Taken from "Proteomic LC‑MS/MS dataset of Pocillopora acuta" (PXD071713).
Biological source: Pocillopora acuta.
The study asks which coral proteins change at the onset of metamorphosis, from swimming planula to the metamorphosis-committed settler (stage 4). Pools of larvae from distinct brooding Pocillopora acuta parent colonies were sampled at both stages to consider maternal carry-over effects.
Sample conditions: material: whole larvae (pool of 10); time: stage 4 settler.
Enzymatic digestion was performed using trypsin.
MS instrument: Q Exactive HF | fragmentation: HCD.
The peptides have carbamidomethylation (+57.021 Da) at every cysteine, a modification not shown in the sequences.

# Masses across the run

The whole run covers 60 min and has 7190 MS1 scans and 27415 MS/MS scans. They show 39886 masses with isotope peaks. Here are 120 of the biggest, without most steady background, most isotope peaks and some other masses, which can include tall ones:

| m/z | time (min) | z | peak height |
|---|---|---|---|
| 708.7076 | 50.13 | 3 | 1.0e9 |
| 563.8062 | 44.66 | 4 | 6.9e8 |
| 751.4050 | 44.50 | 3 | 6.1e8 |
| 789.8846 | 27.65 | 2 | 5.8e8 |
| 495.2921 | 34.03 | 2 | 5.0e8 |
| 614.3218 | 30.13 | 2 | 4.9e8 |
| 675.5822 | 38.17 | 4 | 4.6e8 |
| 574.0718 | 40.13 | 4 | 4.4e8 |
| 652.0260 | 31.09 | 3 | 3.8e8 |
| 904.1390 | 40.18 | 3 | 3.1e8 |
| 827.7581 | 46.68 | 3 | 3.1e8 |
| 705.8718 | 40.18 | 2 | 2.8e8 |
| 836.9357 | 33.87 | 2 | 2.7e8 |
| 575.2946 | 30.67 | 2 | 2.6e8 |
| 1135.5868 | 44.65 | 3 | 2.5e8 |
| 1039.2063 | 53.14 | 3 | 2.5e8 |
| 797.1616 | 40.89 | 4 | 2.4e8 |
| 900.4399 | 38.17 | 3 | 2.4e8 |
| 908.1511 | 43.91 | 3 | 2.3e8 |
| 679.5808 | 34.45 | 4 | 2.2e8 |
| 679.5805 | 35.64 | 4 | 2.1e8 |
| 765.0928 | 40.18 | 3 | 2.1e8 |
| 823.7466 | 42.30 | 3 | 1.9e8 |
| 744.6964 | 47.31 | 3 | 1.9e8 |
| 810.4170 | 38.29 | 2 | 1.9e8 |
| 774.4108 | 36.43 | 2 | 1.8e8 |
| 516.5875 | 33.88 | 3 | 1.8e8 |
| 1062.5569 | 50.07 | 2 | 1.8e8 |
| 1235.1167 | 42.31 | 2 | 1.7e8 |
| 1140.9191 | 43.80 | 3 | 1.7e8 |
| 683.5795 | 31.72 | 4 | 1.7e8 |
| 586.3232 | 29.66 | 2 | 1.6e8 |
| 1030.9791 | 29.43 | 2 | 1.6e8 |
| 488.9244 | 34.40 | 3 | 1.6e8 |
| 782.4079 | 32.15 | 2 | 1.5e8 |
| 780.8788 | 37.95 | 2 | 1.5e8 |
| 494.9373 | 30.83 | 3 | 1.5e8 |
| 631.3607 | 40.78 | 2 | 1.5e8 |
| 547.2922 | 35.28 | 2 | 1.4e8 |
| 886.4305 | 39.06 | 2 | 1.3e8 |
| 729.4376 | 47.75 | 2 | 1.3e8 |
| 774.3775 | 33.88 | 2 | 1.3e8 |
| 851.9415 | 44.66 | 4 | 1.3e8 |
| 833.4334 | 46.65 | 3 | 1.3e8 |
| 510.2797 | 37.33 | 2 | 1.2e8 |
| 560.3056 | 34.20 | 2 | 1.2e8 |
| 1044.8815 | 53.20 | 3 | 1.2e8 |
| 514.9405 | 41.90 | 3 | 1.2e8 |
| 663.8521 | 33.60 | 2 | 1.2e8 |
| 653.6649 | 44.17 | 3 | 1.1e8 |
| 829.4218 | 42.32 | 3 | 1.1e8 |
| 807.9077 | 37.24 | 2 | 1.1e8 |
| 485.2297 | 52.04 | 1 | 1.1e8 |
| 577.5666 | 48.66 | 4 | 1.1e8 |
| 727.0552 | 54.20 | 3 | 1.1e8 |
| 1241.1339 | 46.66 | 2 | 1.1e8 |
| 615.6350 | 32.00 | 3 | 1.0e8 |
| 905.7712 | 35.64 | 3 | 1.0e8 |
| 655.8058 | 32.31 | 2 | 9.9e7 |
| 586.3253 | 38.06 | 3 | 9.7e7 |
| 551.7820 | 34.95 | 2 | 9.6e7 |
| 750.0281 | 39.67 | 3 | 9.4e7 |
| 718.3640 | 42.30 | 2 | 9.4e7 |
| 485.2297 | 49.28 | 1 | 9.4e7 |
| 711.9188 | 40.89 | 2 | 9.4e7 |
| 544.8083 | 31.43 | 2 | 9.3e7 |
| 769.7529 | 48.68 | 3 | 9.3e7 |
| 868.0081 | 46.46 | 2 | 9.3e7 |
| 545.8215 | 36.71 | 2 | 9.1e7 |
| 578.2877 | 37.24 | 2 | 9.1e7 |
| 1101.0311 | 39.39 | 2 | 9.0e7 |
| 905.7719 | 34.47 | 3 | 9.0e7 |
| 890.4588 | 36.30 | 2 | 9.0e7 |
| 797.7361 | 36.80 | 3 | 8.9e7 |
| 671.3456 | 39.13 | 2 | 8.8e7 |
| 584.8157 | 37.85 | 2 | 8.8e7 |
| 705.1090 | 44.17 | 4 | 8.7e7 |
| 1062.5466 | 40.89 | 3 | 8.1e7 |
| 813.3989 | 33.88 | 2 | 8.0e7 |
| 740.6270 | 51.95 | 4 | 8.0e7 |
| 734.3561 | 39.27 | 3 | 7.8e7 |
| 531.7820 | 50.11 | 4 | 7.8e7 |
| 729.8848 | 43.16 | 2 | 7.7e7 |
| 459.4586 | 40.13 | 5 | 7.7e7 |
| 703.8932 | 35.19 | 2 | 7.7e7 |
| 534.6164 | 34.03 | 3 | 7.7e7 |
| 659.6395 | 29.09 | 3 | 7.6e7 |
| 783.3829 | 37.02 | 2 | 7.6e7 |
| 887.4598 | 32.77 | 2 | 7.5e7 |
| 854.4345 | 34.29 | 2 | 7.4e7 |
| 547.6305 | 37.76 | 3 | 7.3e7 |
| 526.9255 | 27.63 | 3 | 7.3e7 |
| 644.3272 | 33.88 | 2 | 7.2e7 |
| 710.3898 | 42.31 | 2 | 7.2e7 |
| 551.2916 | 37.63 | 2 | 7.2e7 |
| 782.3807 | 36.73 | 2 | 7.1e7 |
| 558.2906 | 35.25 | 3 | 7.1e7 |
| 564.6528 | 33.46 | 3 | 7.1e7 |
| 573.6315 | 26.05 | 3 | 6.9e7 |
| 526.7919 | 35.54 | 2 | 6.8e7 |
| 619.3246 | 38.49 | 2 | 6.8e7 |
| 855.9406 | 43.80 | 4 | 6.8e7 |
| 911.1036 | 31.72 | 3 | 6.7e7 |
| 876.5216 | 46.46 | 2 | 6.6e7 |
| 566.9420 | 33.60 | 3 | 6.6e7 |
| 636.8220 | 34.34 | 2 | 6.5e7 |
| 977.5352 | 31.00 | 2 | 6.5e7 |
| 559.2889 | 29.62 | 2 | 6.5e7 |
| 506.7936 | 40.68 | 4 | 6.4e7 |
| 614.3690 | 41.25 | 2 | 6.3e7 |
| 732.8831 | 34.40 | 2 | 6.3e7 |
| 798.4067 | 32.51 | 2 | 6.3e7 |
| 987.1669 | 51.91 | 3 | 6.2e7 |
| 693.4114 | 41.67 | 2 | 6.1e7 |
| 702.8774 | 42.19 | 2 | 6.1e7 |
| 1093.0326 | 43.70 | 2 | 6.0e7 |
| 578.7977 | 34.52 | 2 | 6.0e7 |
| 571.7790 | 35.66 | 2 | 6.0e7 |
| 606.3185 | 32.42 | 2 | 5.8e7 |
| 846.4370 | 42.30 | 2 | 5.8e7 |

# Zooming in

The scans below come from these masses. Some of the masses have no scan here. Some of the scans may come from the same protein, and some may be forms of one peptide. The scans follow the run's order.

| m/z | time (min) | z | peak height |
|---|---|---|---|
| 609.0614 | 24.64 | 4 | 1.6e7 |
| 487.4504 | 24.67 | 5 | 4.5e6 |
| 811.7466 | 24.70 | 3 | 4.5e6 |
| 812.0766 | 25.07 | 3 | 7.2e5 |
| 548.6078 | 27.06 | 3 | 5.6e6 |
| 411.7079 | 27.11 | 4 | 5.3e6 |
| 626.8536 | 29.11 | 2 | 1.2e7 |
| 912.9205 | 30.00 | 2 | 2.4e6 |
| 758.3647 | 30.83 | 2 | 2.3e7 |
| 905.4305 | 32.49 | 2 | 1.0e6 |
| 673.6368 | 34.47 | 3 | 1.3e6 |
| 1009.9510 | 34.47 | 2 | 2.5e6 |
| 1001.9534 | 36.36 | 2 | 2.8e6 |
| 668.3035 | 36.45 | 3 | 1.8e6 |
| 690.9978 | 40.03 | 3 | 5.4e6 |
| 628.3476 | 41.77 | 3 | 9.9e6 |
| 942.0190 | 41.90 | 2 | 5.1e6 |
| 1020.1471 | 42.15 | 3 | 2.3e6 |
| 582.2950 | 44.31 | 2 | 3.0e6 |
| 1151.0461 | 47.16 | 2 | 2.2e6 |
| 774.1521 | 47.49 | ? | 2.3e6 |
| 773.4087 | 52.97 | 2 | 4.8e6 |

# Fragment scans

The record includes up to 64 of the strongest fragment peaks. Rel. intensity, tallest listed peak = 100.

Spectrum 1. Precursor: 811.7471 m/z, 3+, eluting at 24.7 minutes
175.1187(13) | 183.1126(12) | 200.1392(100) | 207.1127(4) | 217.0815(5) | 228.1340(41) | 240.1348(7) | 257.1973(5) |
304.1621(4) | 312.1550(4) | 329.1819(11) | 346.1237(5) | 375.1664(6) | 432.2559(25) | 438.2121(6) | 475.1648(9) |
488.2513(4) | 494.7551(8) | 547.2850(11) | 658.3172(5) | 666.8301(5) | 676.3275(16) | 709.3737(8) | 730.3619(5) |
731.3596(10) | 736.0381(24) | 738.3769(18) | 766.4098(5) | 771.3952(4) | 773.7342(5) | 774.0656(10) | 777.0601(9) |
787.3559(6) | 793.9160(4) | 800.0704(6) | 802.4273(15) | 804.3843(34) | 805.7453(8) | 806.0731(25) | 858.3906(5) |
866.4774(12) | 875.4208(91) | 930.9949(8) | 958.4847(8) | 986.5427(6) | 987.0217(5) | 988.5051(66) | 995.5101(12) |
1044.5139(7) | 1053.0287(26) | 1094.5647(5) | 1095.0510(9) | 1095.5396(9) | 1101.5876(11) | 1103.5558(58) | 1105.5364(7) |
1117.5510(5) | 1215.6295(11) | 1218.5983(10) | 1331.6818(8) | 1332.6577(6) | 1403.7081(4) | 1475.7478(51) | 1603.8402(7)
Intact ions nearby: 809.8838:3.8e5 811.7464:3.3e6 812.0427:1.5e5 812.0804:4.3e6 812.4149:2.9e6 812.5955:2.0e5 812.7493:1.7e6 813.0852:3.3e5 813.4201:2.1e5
Best candidate: NLTDEEKKPYNILAQEDKER
Confidence: firm
Fragment assignments: 175.12 (y1), 304.16 (y2), 432.26 (y3), 547.29 (y4), 676.33 (y5), 804.38 (y6), 875.42 (y7), 438.21 (y7^2+), 988.51 (y8), 494.76 (y8^2+), 1101.59 (y9), 1215.63 (y10), 1475.75 (y12), 738.38 (y12^2+), 1603.84 (y13), 802.43 (y13^2+), 866.48 (y14^2+), 930.99 (y15^2+), 995.51 (y16^2+), 1053.03 (y17^2+), 1103.56 (y18^2+), 736.04 (y18^3+), 773.73 (y19^3+), 228.13 (b2), 329.18 (b3), 958.48 (b8), 1218.60 (b10), 666.83 (b11^2+), 658.32 (y5-H2O), 787.36 (y6-NH3), 858.39 (y7-NH3), 793.92 (y13-NH3^2+), 1044.51 (y17-NH3^2+), 312.16 (b3-NH3), 771.40 (b13-NH3^2+), 200.14 (a2), 805.75 (p-H2O^3+), 806.07 (p-NH3^3+), 217.08 (int TD), 257.20 (int KK), 346.12 (int TDE), 375.17 (int PYN), 475.16 (int TDEE), 488.25 (int PYNI), 774.07 (y19^3+ M+1)

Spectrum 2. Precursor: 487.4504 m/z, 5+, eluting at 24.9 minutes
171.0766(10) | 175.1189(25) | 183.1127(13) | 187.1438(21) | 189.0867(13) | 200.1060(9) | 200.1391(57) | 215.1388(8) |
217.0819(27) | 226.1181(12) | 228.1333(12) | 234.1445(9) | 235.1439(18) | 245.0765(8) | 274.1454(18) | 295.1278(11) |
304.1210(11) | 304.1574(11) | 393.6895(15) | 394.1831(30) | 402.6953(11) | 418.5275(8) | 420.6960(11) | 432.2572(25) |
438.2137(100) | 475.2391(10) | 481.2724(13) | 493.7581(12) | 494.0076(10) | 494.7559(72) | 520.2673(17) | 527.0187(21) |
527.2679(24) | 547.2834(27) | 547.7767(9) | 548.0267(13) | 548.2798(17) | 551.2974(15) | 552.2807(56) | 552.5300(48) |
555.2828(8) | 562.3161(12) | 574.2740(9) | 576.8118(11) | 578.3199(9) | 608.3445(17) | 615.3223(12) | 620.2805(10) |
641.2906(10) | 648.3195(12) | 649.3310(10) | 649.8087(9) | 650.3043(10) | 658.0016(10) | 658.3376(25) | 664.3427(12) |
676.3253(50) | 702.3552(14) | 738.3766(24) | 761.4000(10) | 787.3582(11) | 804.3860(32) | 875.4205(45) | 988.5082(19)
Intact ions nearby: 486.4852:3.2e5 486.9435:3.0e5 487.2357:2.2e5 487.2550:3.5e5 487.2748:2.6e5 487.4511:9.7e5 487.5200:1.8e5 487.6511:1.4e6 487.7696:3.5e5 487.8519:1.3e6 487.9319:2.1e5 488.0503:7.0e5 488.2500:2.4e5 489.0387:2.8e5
The same neutral mass as scan 1, in a different charge state and at about the same time. The peaks in common include scan 1's y4, y5, y6, y7, y7^2+, y8, y8^2+ and y12^2+.
Best candidate: NLTDEEKKPYNILAQEDKER
Confidence: firm
Fragment assignments: 175.12 (y1), 304.16 (y2), 432.26 (y3), 547.28 (y4), 274.15 (y4^2+), 676.33 (y5), 804.39 (y6), 402.70 (y6^2+), 875.42 (y7), 438.21 (y7^2+), 988.51 (y8), 494.76 (y8^2+), 551.30 (y9^2+), 738.38 (y12^2+), 702.36 (y17^3+), 228.13 (b2), 787.36 (y6-NH3), 393.69 (y6-H2O^2+), 394.18 (y6-NH3^2+), 200.14 (a2), 187.14 (int LT-CO), 189.09 (int TD-CO), 215.14 (int LT), 217.08 (int TD), 245.08 (int DE)

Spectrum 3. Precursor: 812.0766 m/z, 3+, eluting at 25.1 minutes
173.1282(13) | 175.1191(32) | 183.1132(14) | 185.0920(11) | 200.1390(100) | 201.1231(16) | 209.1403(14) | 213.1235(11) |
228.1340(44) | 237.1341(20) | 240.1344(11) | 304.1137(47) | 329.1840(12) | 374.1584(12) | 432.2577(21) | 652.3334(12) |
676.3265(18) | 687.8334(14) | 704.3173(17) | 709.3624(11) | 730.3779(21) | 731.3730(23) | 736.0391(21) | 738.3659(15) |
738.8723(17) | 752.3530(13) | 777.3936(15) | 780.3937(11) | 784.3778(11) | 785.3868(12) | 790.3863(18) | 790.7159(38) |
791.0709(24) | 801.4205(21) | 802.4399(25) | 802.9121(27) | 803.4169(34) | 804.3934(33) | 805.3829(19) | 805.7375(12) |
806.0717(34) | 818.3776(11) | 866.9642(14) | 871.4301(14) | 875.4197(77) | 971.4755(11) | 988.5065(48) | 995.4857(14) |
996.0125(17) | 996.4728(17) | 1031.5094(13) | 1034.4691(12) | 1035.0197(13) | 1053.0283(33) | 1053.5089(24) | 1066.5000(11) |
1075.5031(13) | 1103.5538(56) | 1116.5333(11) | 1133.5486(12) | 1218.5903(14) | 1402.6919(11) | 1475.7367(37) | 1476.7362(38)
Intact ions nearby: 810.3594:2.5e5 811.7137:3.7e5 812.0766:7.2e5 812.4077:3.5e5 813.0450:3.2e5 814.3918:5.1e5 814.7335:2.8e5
Compared with scan 1, this peptide measures about 0.99 Da heavier. The peaks in common include that scan's b3, b10, y1, y3, y5, y6, y7 and y8. Shifted by that mass, divided by the ion's charge: that scan's y12 to 1476.74, y12^2+ to 738.87, y13^2+ to 802.91, y14^2+ to 866.96, y16^2+ to 996.01.
Best candidate: NLTDEEKKPYN(deam)ILAQEDKER
Confidence: good
Fragment assignments: 175.12 (y1), 432.26 (y3), 676.33 (y5), 804.39 (y6), 875.42 (y7), 988.51 (y8), 1476.74 (y12), 738.87 (y12^2+), 802.91 (y13^2+), 866.96 (y14^2+), 996.01 (y16^2+), 1053.51 (y17^2+), 228.13 (b2), 329.18 (b3), 1218.59 (b10), 780.39 (b13^2+), 971.48 (y8-NH3), 871.43 (b15-NH3^2+), 200.14 (a2), 806.07 (p-H2O^3+), 803.42 (y13^2+ M+1)

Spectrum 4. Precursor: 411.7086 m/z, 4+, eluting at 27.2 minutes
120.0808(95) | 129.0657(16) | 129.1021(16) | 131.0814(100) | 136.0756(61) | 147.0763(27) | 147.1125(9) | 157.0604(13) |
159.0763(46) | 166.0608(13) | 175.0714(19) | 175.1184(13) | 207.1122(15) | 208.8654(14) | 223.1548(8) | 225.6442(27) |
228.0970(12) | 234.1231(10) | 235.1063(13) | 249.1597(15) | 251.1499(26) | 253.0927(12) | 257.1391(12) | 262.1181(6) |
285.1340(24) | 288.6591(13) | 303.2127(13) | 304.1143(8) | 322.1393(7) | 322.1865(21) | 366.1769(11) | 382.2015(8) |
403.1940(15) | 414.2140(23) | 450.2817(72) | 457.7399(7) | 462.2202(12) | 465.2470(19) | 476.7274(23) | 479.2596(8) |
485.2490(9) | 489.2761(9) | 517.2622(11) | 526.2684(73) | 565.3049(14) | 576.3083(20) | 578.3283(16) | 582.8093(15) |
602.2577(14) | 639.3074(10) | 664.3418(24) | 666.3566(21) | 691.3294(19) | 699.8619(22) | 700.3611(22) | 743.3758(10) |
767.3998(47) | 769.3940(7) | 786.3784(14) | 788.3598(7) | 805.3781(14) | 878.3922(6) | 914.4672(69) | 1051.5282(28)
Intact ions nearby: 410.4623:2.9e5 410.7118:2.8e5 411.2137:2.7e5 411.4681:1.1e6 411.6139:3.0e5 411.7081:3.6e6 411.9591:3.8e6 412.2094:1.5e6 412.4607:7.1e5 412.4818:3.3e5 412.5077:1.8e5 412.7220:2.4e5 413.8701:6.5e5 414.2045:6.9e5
Best candidate: ASSAYIHFTTDFRK
Confidence: firm
Fragment assignments: 147.11 (y1), 303.21 (y2), 450.28 (y3), 225.64 (y3^2+), 565.30 (y4), 666.36 (y5), 767.40 (y6), 914.47 (y7), 457.74 (y7^2+), 1051.53 (y8), 526.27 (y8^2+), 582.81 (y9^2+), 664.34 (y10^2+), 699.86 (y11^2+), 743.38 (y12^2+), 159.08 (b2), 129.10 (y1-H2O), 517.26 (y8-H2O^2+), 228.10 (b3-H2O), 131.08 (a2), 147.08 (int SS-CO), 157.06 (int SS-H2O), 175.07 (int SS), 207.11 (int AY-CO), 223.15 (int IH-CO), 235.11 (int AY), 251.15 (int IH), 257.14 (int HF-CO), 285.13 (int HF), 322.14 (int SAY), 414.21 (int YIH), 485.25 (int AYIH), 120.08 (Imm-F), 136.08 (Imm-Y), 700.36 (y11^2+ M+1)

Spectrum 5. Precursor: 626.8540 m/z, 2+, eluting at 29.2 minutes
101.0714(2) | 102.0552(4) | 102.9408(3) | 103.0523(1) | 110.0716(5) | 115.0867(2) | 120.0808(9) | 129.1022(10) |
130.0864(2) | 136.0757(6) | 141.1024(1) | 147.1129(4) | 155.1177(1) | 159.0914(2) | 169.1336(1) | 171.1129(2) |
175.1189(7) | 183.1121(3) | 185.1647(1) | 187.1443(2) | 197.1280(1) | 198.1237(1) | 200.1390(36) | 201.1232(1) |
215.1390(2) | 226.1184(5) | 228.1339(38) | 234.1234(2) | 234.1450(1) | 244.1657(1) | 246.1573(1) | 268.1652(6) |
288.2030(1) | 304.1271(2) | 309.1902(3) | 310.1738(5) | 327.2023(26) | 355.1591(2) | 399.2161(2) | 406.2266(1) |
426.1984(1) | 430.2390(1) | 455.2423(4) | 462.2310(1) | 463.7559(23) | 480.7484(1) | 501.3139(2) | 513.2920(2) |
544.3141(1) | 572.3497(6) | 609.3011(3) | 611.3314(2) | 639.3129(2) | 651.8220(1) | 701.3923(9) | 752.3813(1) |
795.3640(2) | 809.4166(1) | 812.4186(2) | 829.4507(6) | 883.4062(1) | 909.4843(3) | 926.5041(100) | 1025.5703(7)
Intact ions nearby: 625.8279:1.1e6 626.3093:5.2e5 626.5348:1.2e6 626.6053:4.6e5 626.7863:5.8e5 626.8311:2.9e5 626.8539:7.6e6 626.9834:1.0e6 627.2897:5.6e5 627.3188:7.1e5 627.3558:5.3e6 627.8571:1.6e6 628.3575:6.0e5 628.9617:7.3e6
Best candidate: NLVPQEANVLR
Confidence: firm
Fragment assignments: 175.12 (y1), 288.20 (y2), 501.31 (y4), 572.35 (y5), 701.39 (y6), 829.45 (y7), 926.50 (y8), 463.76 (y8^2+), 1025.57 (y9), 513.29 (y9^2+), 228.13 (b2), 327.20 (b3), 812.42 (y7-NH3), 406.23 (y7-H2O^2+), 909.48 (y8-NH3), 455.24 (y8-NH3^2+), 309.19 (b3-H2O), 310.17 (b3-NH3), 200.14 (a2), 169.13 (int VP-CO), 197.13 (int VP), 198.12 (int PQ-CO), 226.12 (int PQ), 355.16 (int PQE), 426.20 (int PQEA), 639.31 (int PQEANV), 101.07 (Imm-Q), 102.06 (Imm-E)

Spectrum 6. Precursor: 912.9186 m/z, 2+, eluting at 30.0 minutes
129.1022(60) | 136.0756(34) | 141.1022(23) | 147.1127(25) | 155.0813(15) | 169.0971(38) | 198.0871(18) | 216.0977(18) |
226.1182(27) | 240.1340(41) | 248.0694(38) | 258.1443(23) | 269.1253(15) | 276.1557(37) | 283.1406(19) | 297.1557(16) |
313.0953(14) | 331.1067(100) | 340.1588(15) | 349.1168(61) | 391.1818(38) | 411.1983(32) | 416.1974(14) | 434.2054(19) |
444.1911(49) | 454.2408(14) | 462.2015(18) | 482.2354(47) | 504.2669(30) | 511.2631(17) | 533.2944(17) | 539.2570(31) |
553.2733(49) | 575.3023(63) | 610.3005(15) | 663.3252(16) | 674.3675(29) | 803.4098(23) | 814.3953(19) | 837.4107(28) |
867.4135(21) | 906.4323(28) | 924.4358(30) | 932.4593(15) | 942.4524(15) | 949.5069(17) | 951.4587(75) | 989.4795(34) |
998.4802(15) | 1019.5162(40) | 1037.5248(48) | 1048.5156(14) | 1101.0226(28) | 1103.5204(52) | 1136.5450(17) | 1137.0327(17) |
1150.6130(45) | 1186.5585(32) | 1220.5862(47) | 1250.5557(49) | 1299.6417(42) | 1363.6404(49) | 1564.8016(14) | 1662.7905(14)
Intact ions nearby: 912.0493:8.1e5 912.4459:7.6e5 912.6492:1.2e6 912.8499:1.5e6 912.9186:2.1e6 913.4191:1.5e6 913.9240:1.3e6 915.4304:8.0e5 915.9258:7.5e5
Best candidate: CSTILM(ox)NGEEVALDEK
Confidence: firm
Fragment assignments: 147.11 (y1), 276.16 (y2), 391.18 (y3), 504.27 (y4), 575.30 (y5), 674.37 (y6), 803.41 (y7), 932.46 (y8), 989.48 (y9), 1103.52 (y10), 1363.64 (y12), 248.07 (b2), 349.12 (b3), 462.20 (b4), 129.10 (y1-H2O), 258.14 (y2-H2O), 1186.56 (y11-CH4SO), 1299.64 (y12-CH4SO), 331.11 (b3-H2O), 444.19 (b4-H2O), 434.21 (a4)

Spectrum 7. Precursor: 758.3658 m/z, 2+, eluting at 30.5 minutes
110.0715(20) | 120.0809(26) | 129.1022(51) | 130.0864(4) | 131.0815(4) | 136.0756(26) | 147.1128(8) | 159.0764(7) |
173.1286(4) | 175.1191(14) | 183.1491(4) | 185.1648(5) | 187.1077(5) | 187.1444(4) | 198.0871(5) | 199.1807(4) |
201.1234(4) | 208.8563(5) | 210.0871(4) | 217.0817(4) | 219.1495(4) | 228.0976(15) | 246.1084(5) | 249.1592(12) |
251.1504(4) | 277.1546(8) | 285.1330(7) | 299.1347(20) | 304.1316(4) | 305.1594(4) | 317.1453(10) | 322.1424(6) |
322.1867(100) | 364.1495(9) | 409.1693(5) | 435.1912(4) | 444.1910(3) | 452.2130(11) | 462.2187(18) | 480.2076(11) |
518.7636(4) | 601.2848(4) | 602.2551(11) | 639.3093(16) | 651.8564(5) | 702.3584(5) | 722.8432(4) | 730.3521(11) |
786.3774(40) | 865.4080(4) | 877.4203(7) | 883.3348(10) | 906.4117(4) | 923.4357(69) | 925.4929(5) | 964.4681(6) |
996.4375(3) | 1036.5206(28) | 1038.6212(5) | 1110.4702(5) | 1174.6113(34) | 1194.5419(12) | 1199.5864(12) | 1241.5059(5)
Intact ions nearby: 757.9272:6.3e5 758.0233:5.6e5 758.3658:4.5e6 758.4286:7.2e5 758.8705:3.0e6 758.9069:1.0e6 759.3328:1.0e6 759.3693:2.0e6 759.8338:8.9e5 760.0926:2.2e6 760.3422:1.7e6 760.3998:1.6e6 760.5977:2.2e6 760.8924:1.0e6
Relative to scan 4, the neutral mass is about 128.09 Da lighter. Recurring here: that scan's b2. Shifted by that mass: that scan's y2 to 175.12 (y1 here), y3 to 322.19 (y2 here), y6 to 639.31 (y5 here), y7 to 786.38 (y6 here), y8 to 923.44 (y7 here).
Best candidate: ASSAYIHFTTDFR
Confidence: firm
Fragment assignments: 175.12 (y1), 322.19 (y2), 639.31 (y5), 786.38 (y6), 923.44 (y7), 462.22 (y7^2+), 1036.52 (y8), 518.76 (y8^2+), 1199.59 (y9), 722.84 (y12^2+), 159.08 (b2), 246.11 (b3), 317.15 (b4), 480.21 (b5), 730.35 (b7), 877.42 (b8), 1194.54 (b11), 305.16 (y2-NH3), 906.41 (y7-NH3), 228.10 (b3-H2O), 299.13 (b4-H2O), 131.08 (a2), 452.21 (a5), 702.36 (a7), 217.08 (int TD), 249.16 (int YI-CO), 251.15 (int IH), 277.15 (int YI), 285.13 (int HF), 304.13 (int SAY-H2O), 322.14 (int SAY), 364.15 (int TDF), 409.17 (int SSAY), 110.07 (Imm-H), 120.08 (Imm-F), 136.08 (Imm-Y)

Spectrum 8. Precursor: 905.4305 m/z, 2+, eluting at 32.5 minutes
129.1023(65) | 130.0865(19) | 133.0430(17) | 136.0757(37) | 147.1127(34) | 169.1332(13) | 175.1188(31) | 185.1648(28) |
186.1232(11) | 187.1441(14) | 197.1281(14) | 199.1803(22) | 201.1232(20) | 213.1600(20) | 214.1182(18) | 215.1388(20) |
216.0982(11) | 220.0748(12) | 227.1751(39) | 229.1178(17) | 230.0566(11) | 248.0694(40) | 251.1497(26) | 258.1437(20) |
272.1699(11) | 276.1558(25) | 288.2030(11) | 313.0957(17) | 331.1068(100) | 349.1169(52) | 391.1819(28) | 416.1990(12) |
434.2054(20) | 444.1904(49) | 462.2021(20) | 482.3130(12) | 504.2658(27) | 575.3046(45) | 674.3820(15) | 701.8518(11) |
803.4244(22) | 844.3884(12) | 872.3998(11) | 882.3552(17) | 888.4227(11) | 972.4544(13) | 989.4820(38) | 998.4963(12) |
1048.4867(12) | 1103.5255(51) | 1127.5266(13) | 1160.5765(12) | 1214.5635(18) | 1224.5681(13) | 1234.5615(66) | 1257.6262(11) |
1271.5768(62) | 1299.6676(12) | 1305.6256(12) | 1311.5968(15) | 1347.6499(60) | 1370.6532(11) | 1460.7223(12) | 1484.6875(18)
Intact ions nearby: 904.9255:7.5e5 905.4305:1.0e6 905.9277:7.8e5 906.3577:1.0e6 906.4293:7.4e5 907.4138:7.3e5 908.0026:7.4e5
Best candidate: CSTILMNGEEVALDEK selected as M+1
Confidence: firm
Fragment assignments: 147.11 (y1), 276.16 (y2), 391.18 (y3), 504.27 (y4), 575.30 (y5), 674.38 (y6), 803.42 (y7), 989.48 (y9), 1103.53 (y10), 1347.65 (y12), 1460.72 (y13), 248.07 (b2), 349.12 (b3), 462.20 (b4), 1234.56 (b11), 129.10 (y1-H2O), 130.09 (y1-NH3), 258.14 (y2-H2O), 972.45 (y9-NH3), 230.06 (b2-H2O), 331.11 (b3-H2O), 444.19 (b4-H2O), 133.04 (a1), 220.07 (a2), 434.21 (a4), 187.14 (int TI-CO), 197.13 (int TI-H2O), 199.18 (int IL-CO), 201.12 (int EV-CO), 215.14 (int TI), 227.18 (int IL), 229.12 (int EV), 416.20 (int LMNG)

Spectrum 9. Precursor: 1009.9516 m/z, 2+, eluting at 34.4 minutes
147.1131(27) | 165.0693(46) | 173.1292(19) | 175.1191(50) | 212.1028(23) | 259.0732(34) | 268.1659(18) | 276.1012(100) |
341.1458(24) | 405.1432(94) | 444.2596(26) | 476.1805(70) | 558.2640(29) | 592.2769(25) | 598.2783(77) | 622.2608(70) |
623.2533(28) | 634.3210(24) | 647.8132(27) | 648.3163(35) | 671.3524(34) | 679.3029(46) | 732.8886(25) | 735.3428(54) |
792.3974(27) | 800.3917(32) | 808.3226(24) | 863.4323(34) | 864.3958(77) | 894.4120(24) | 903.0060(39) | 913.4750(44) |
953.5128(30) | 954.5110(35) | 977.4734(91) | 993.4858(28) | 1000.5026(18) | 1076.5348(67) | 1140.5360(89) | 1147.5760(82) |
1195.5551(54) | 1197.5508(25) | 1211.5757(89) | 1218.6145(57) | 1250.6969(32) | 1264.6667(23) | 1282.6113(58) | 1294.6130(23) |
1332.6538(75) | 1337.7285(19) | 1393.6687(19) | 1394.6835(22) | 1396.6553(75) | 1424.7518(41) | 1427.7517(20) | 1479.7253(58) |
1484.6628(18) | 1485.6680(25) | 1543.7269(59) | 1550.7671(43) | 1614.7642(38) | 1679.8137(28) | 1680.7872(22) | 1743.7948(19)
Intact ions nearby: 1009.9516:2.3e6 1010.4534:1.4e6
Best candidate: M(ox)QEAFNAAYLELGGM(ox)GER
Confidence: firm
Fragment assignments: 175.12 (y1), 622.26 (y6), 735.34 (y7), 864.40 (y8), 977.47 (y9), 1140.54 (y10), 1211.58 (y11), 1282.61 (y12), 1396.66 (y13), 1543.73 (y14), 1614.76 (y15), 1743.79 (y16), 276.10 (b2), 405.14 (b3), 476.18 (b4), 623.25 (b5), 808.32 (b7), 558.26 (y6-CH4SO), 671.35 (y7-CH4SO), 800.39 (y8-CH4SO), 913.48 (y9-CH4SO), 1076.53 (y10-CH4SO), 1147.58 (y11-CH4SO), 1218.61 (y12-CH4SO), 1332.65 (y13-CH4SO), 1479.73 (y14-CH4SO), 1550.77 (y15-CH4SO), 1679.81 (y16-CH4SO), 212.10 (b2-CH4SO), 259.07 (b2-NH3), 341.15 (b3-CH4SO)

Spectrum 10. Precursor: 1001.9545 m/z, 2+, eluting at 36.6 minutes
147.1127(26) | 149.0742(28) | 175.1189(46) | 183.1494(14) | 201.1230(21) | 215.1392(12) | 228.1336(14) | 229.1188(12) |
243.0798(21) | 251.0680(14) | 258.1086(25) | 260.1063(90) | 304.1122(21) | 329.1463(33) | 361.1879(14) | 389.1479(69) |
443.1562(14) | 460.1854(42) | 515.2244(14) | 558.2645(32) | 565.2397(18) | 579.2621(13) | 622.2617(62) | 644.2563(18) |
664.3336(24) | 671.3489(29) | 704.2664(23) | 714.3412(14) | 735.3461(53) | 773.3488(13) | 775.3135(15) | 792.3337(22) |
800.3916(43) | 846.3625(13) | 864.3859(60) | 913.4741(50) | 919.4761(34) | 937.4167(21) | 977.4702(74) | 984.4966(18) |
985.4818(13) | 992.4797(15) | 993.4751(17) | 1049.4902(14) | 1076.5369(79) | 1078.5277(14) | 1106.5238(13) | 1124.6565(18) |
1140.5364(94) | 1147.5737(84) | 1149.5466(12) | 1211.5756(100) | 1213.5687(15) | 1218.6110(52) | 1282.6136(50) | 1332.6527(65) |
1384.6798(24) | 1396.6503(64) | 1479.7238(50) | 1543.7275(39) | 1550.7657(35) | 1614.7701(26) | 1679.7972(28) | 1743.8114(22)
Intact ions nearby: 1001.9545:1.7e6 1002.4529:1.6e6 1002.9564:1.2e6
Relative to scan 9, the neutral mass is about 15.99 Da lighter. The peaks in common include that scan's y9, y10, y11, y12, y13, y14, y15 and y16. Shifted by that mass: scan 9's b2 to 260.11, b3 to 389.15, b4 to 460.19, b7 to 792.33.
Best candidate: MQEAFNAAYLELGGM(ox)GER
Confidence: firm
Fragment assignments: 175.12 (y1), 361.19 (y3), 565.24 (y5), 622.26 (y6), 735.35 (y7), 864.39 (y8), 977.47 (y9), 1140.54 (y10), 1211.58 (y11), 1282.61 (y12), 1396.65 (y13), 1543.73 (y14), 1614.77 (y15), 1743.81 (y16), 260.11 (b2), 389.15 (b3), 460.19 (b4), 792.33 (b7), 558.26 (y6-CH4SO), 671.35 (y7-CH4SO), 800.39 (y8-CH4SO), 913.47 (y9-CH4SO), 1076.54 (y10-CH4SO), 1147.57 (y11-CH4SO), 1218.61 (y12-CH4SO), 1332.65 (y13-CH4SO), 1479.72 (y14-CH4SO), 1550.77 (y15-CH4SO), 1679.80 (y16-CH4SO), 243.08 (b2-NH3), 443.16 (b4-NH3), 704.27 (b6-NH3), 775.31 (b7-NH3), 228.13 (int LGG), 258.11 (int QE), 329.15 (int QEA)

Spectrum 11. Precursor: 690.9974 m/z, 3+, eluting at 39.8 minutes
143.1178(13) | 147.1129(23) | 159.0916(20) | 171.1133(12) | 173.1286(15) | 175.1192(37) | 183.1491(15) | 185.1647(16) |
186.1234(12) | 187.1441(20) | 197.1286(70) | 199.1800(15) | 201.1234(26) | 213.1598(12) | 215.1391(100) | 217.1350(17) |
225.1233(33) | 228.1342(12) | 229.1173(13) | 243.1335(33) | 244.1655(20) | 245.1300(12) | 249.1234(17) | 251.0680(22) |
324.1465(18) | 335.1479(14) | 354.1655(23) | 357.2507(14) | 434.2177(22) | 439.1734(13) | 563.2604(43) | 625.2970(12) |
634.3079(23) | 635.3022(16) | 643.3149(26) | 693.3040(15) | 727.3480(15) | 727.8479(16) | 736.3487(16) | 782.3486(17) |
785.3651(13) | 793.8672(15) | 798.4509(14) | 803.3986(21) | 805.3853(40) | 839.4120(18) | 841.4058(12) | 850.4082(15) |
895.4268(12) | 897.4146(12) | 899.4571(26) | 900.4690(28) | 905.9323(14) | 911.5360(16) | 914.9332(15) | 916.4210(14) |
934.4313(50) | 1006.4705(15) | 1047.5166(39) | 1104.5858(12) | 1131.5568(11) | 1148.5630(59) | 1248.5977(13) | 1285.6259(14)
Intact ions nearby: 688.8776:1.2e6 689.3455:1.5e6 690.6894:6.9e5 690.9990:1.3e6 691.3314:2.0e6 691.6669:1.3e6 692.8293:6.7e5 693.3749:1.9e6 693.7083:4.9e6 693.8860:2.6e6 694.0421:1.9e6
Best candidate: ELEIDWHTIELEEVCR
Confidence: firm
Fragment assignments: 175.12 (y1), 335.15 (y2), 434.22 (y3), 563.26 (y4), 805.39 (y6), 934.43 (y7), 1047.52 (y8), 1148.56 (y9), 1285.63 (y10), 643.31 (y10^2+), 736.35 (y11^2+), 793.87 (y12^2+), 850.41 (y13^2+), 914.93 (y14^2+), 243.13 (b2), 916.42 (y7-H2O), 634.31 (y10-H2O^2+), 727.35 (y11-H2O^2+), 727.85 (y11-NH3^2+), 841.41 (y13-H2O^2+), 905.93 (y14-H2O^2+), 225.12 (b2-H2O), 354.17 (b3-H2O), 1006.47 (b8-H2O), 1248.60 (b10-H2O), 215.14 (a2), 201.12 (int ID-CO), 229.12 (int ID), 324.15 (int WH), 439.17 (int DWH), 159.09 (Imm-W)

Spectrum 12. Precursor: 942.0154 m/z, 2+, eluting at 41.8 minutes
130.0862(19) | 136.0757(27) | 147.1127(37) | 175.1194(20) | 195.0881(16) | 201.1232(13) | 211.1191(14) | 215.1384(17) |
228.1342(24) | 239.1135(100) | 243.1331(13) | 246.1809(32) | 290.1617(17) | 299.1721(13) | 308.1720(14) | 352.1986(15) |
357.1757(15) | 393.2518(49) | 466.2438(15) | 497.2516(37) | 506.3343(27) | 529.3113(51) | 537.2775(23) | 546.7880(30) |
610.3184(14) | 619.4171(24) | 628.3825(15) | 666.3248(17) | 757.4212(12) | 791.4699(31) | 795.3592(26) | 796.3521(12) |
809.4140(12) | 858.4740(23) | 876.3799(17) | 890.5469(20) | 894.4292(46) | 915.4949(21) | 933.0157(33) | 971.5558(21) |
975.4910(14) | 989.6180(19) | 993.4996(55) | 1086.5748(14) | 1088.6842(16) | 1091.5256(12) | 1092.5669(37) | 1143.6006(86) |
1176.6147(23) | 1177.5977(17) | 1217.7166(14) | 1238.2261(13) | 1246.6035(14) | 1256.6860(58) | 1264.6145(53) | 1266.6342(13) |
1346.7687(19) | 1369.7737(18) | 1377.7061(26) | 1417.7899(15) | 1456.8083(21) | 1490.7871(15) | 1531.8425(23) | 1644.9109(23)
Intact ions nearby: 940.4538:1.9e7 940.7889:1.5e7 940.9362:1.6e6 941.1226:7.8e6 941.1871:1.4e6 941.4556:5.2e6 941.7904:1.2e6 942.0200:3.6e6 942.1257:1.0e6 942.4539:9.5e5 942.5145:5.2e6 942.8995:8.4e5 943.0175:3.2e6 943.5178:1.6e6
Best candidate: HTINAEEVVVGDIIFVK
Confidence: firm
Fragment assignments: 147.11 (y1), 246.18 (y2), 393.25 (y3), 506.33 (y4), 619.42 (y5), 791.47 (y7), 890.55 (y8), 989.62 (y9), 1088.68 (y10), 1217.72 (y11), 1346.77 (y12), 1417.79 (y13), 1531.84 (y14), 1644.91 (y15), 239.11 (b2), 352.20 (b3), 466.24 (b4), 537.28 (b5), 666.32 (b6), 795.36 (b7), 894.43 (b8), 993.50 (b9), 497.25 (b9^2+), 1092.57 (b10), 546.79 (b10^2+), 1264.61 (b12), 1377.71 (b13), 1490.79 (b14), 130.09 (y1-NH3), 757.42 (y14-H2O^2+), 975.49 (b9-H2O), 1246.60 (b12-H2O), 211.12 (a2), 933.02 (p-H2O^2+), 215.14 (int TI), 228.13 (int IN), 299.17 (int INA)
Another precursor seems to contribute: LENASLLGDLTEVPVASR, charge 2, m/z 942.51; its peaks: 175.12 (y1), 243.13 (b2), 357.18 (b3), 529.31 (y5), 628.38 (y6), 858.47 (y8), 971.56 (y9), 1086.57 (y10), 1143.60 (y11), 1256.69 (y12), 1369.77 (y13), 1456.81 (y14)

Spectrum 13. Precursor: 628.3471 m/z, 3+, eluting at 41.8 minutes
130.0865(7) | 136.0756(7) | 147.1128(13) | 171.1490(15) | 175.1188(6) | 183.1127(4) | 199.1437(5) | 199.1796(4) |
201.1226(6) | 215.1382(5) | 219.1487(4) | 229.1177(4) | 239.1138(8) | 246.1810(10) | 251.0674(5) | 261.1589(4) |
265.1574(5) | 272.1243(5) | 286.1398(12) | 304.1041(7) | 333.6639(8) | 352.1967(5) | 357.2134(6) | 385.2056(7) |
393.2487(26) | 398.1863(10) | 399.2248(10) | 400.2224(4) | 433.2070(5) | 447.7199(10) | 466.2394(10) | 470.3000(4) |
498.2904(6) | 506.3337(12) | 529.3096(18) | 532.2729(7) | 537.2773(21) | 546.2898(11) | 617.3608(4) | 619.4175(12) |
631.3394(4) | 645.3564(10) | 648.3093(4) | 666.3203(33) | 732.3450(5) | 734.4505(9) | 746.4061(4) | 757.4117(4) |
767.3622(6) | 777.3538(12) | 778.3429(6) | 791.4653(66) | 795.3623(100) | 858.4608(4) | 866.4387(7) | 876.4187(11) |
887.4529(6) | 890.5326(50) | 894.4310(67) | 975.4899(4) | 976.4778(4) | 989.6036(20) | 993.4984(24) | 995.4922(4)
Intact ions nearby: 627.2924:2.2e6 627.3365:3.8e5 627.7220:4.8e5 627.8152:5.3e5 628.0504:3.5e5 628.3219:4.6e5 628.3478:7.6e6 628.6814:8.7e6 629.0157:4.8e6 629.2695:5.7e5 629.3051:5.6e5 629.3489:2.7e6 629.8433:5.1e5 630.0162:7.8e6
Same neutral mass as scan 12, in a different charge state and at about the same time. The peaks in common include scan 12's y1, y2, y3, y4, y5, y7, y8 and y9.
Best candidate: HTINAEEVVVGDIIFVK
Confidence: firm
Fragment assignments: 147.11 (y1), 246.18 (y2), 393.25 (y3), 506.33 (y4), 619.42 (y5), 734.45 (y6), 791.47 (y7), 890.53 (y8), 989.60 (y9), 239.11 (b2), 352.20 (b3), 466.24 (b4), 537.28 (b5), 666.32 (b6), 333.66 (b6^2+), 795.36 (b7), 398.19 (b7^2+), 894.43 (b8), 447.72 (b8^2+), 993.50 (b9), 130.09 (y1-NH3), 757.41 (y14-H2O^2+), 648.31 (b6-H2O), 777.35 (b7-H2O), 778.34 (b7-NH3), 876.42 (b8-H2O), 975.49 (b9-H2O), 976.48 (b9-NH3), 767.36 (a7), 866.44 (a8), 171.15 (int VV-CO), 199.14 (int VV), 201.12 (int EV-CO), 215.14 (int TI), 229.12 (int EV), 261.16 (int IF), 272.12 (int VGD), 286.14 (int GDI), 385.21 (int VGDI), 399.22 (int GDII)

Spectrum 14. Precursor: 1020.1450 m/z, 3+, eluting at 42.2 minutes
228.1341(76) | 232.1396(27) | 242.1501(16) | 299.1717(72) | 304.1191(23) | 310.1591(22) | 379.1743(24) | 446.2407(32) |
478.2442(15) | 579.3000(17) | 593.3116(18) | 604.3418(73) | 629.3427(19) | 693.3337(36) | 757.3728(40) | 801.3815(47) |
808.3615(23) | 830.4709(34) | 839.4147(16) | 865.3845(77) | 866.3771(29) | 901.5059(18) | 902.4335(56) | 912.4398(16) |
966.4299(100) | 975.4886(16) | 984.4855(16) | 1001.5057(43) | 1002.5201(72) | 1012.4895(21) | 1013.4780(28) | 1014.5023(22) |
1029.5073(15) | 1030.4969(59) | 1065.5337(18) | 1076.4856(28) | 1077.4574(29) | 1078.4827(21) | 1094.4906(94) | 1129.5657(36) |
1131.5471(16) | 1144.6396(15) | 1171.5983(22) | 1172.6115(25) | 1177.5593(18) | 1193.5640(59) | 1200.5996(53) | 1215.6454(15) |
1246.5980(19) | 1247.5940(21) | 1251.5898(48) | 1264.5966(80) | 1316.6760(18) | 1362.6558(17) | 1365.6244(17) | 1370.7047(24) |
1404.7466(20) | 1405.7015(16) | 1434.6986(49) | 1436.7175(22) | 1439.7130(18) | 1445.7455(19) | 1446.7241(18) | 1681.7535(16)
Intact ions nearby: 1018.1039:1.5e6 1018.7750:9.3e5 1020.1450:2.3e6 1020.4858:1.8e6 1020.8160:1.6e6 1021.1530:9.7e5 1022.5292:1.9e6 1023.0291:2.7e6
Best candidate: NLAFFSTNGLEGNCVGIAVQTGDNTVM(ox)GR
Confidence: firm
Fragment assignments: 232.14 (y2), 379.17 (y3), 478.24 (y4), 579.30 (y5), 693.33 (y6), 808.36 (y7), 865.38 (y8), 966.43 (y9), 1094.49 (y10), 1193.56 (y11), 1264.60 (y12), 1434.70 (y14), 228.13 (b2), 299.17 (b3), 446.24 (b4), 593.31 (b5), 1065.53 (b10), 1251.59 (b12), 1681.75 (b16), 801.38 (y8-CH4SO), 902.43 (y9-CH4SO), 1030.50 (y10-CH4SO), 1076.49 (y10-H2O), 1077.46 (y10-NH3), 1129.57 (y11-CH4SO), 1200.60 (y12-CH4SO), 1246.60 (y12-H2O), 1370.70 (y14-CH4SO), 1177.56 (b11-NH3), 242.15 (int GIA), 1247.59 (y12-H2O M+1)

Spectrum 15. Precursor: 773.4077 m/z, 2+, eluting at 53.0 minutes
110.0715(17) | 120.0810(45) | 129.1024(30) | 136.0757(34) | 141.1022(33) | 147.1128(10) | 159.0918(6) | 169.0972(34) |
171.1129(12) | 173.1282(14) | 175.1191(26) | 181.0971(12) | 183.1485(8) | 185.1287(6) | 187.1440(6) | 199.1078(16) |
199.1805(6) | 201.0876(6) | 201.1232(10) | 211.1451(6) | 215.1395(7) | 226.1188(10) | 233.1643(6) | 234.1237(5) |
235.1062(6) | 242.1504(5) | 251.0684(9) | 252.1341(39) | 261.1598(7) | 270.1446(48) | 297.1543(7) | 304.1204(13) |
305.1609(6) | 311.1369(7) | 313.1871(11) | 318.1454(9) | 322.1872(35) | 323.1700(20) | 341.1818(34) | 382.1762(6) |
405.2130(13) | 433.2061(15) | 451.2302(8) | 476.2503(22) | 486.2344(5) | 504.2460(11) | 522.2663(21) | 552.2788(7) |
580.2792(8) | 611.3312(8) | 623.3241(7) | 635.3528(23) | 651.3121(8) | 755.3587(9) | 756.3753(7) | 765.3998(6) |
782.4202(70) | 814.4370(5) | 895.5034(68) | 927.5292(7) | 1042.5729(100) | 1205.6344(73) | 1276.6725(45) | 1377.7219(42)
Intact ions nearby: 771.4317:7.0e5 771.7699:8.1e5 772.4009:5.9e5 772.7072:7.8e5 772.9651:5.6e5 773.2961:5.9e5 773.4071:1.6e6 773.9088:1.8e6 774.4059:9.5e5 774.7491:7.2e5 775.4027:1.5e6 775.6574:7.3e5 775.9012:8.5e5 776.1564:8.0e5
Best candidate: APTAYFIFLAEFR
Confidence: firm
Fragment assignments: 175.12 (y1), 322.19 (y2), 451.23 (y3), 522.27 (y4), 635.35 (y5), 782.42 (y6), 895.50 (y7), 1042.57 (y8), 1205.63 (y9), 1276.67 (y10), 1377.72 (y11), 169.10 (b2), 270.14 (b3), 341.18 (b4), 504.25 (b5), 651.31 (b6), 305.16 (y2-NH3), 765.40 (y6-NH3), 252.13 (b3-H2O), 323.17 (b4-H2O), 486.23 (b5-H2O), 141.10 (a2), 242.15 (a3), 313.19 (a4), 476.25 (a5), 171.11 (int PT-CO), 181.10 (int PT-H2O), 185.13 (int LA), 199.11 (int PT), 201.09 (int AE), 233.16 (int FI-CO), 235.11 (int AY), 261.16 (int FI), 311.14 (int YF), 382.18 (int AYF), 433.21 (int PTAY), 580.28 (int PTAYF), 120.08 (Imm-F), 136.08 (Imm-Y)

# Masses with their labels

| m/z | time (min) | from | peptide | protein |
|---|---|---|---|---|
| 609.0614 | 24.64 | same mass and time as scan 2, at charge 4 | NLTDEEKKPYNILAQEDKER | HMG box domain-containing protein (A0A3M6TG64) |
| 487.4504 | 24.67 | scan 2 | NLTDEEKKPYNILAQEDKER | HMG box domain-containing protein (A0A3M6TG64) |
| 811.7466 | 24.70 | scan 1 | NLTDEEKKPYNILAQEDKER | HMG box domain-containing protein (A0A3M6TG64) |
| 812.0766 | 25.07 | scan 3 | NLTDEEKKPYN(deam)ILAQEDKER | HMG box domain-containing protein (A0A3M6TG64) |
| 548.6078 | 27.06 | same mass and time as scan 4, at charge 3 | ASSAYIHFTTDFRK | HMG box domain-containing protein (A0A3M6TG64) |
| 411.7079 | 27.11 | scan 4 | ASSAYIHFTTDFRK | HMG box domain-containing protein (A0A3M6TG64) |
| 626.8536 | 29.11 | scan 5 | NLVPQEANVLR | Sodium/potassium-transporting ATPase subunit alpha (A0AAU9XMG9) |
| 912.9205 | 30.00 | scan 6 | CSTILM(ox)NGEEVALDEK | Sodium/potassium-transporting ATPase subunit alpha (A0AAU9XMG9) |
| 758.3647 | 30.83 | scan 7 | ASSAYIHFTTDFR | HMG box domain-containing protein (A0A3M6TG64) |
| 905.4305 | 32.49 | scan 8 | CSTILMNGEEVALDEK selected as M+1 | Sodium/potassium-transporting ATPase subunit alpha (A0AAU9XMG9) |
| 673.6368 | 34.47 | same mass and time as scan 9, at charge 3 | M(ox)QEAFNAAYLELGGM(ox)GER | Sodium/potassium-transporting ATPase subunit alpha (A0AAU9XMG9) |
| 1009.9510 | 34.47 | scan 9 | M(ox)QEAFNAAYLELGGM(ox)GER | Sodium/potassium-transporting ATPase subunit alpha (A0AAU9XMG9) |
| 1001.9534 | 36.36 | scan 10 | MQEAFNAAYLELGGM(ox)GER | Sodium/potassium-transporting ATPase subunit alpha (A0AAU9XMG9) |
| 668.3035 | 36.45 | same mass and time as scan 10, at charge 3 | MQEAFNAAYLELGGM(ox)GER | Sodium/potassium-transporting ATPase subunit alpha (A0AAU9XMG9) |
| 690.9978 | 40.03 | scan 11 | ELEIDWHTIELEEVCR | a variant or close relative of Sodium/potassium-transporting ATPase subunit alpha (A0AAU9XMG9) |
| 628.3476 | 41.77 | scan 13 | HTINAEEVVVGDIIFVK | Sodium/potassium-transporting ATPase subunit alpha (A0AAU9XMG9) |
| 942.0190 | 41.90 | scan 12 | HTINAEEVVVGDIIFVK | Sodium/potassium-transporting ATPase subunit alpha (A0AAU9XMG9) |
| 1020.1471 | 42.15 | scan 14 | NLAFFSTNGLEGNCVGIAVQTGDNTVM(ox)GR | Sodium/potassium-transporting ATPase subunit alpha (A0AAU9XMG9) |
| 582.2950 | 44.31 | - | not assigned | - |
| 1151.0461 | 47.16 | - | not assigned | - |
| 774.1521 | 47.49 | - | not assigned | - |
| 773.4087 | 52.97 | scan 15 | APTAYFIFLAEFR | HMG box domain-containing protein (A0A3M6TG64) |

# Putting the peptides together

- Scans 1, 2, 3, 4, 7 and 15: 4 peptides of HMG box domain-containing protein (pdam_00008714, A0A3M6TG64, Pocillopora damicornis). These scans cover residues 44-57, 86-105 and 124-136 of its 287 residues.
- Scans 5, 6, 8, 9, 10, 11, 12, 13 and 14: 6 peptides of Sodium/potassium-transporting ATPase subunit alpha (PMEA_00024700, A0AAU9XMG9, Pocillopora meandrina) or of its close relatives.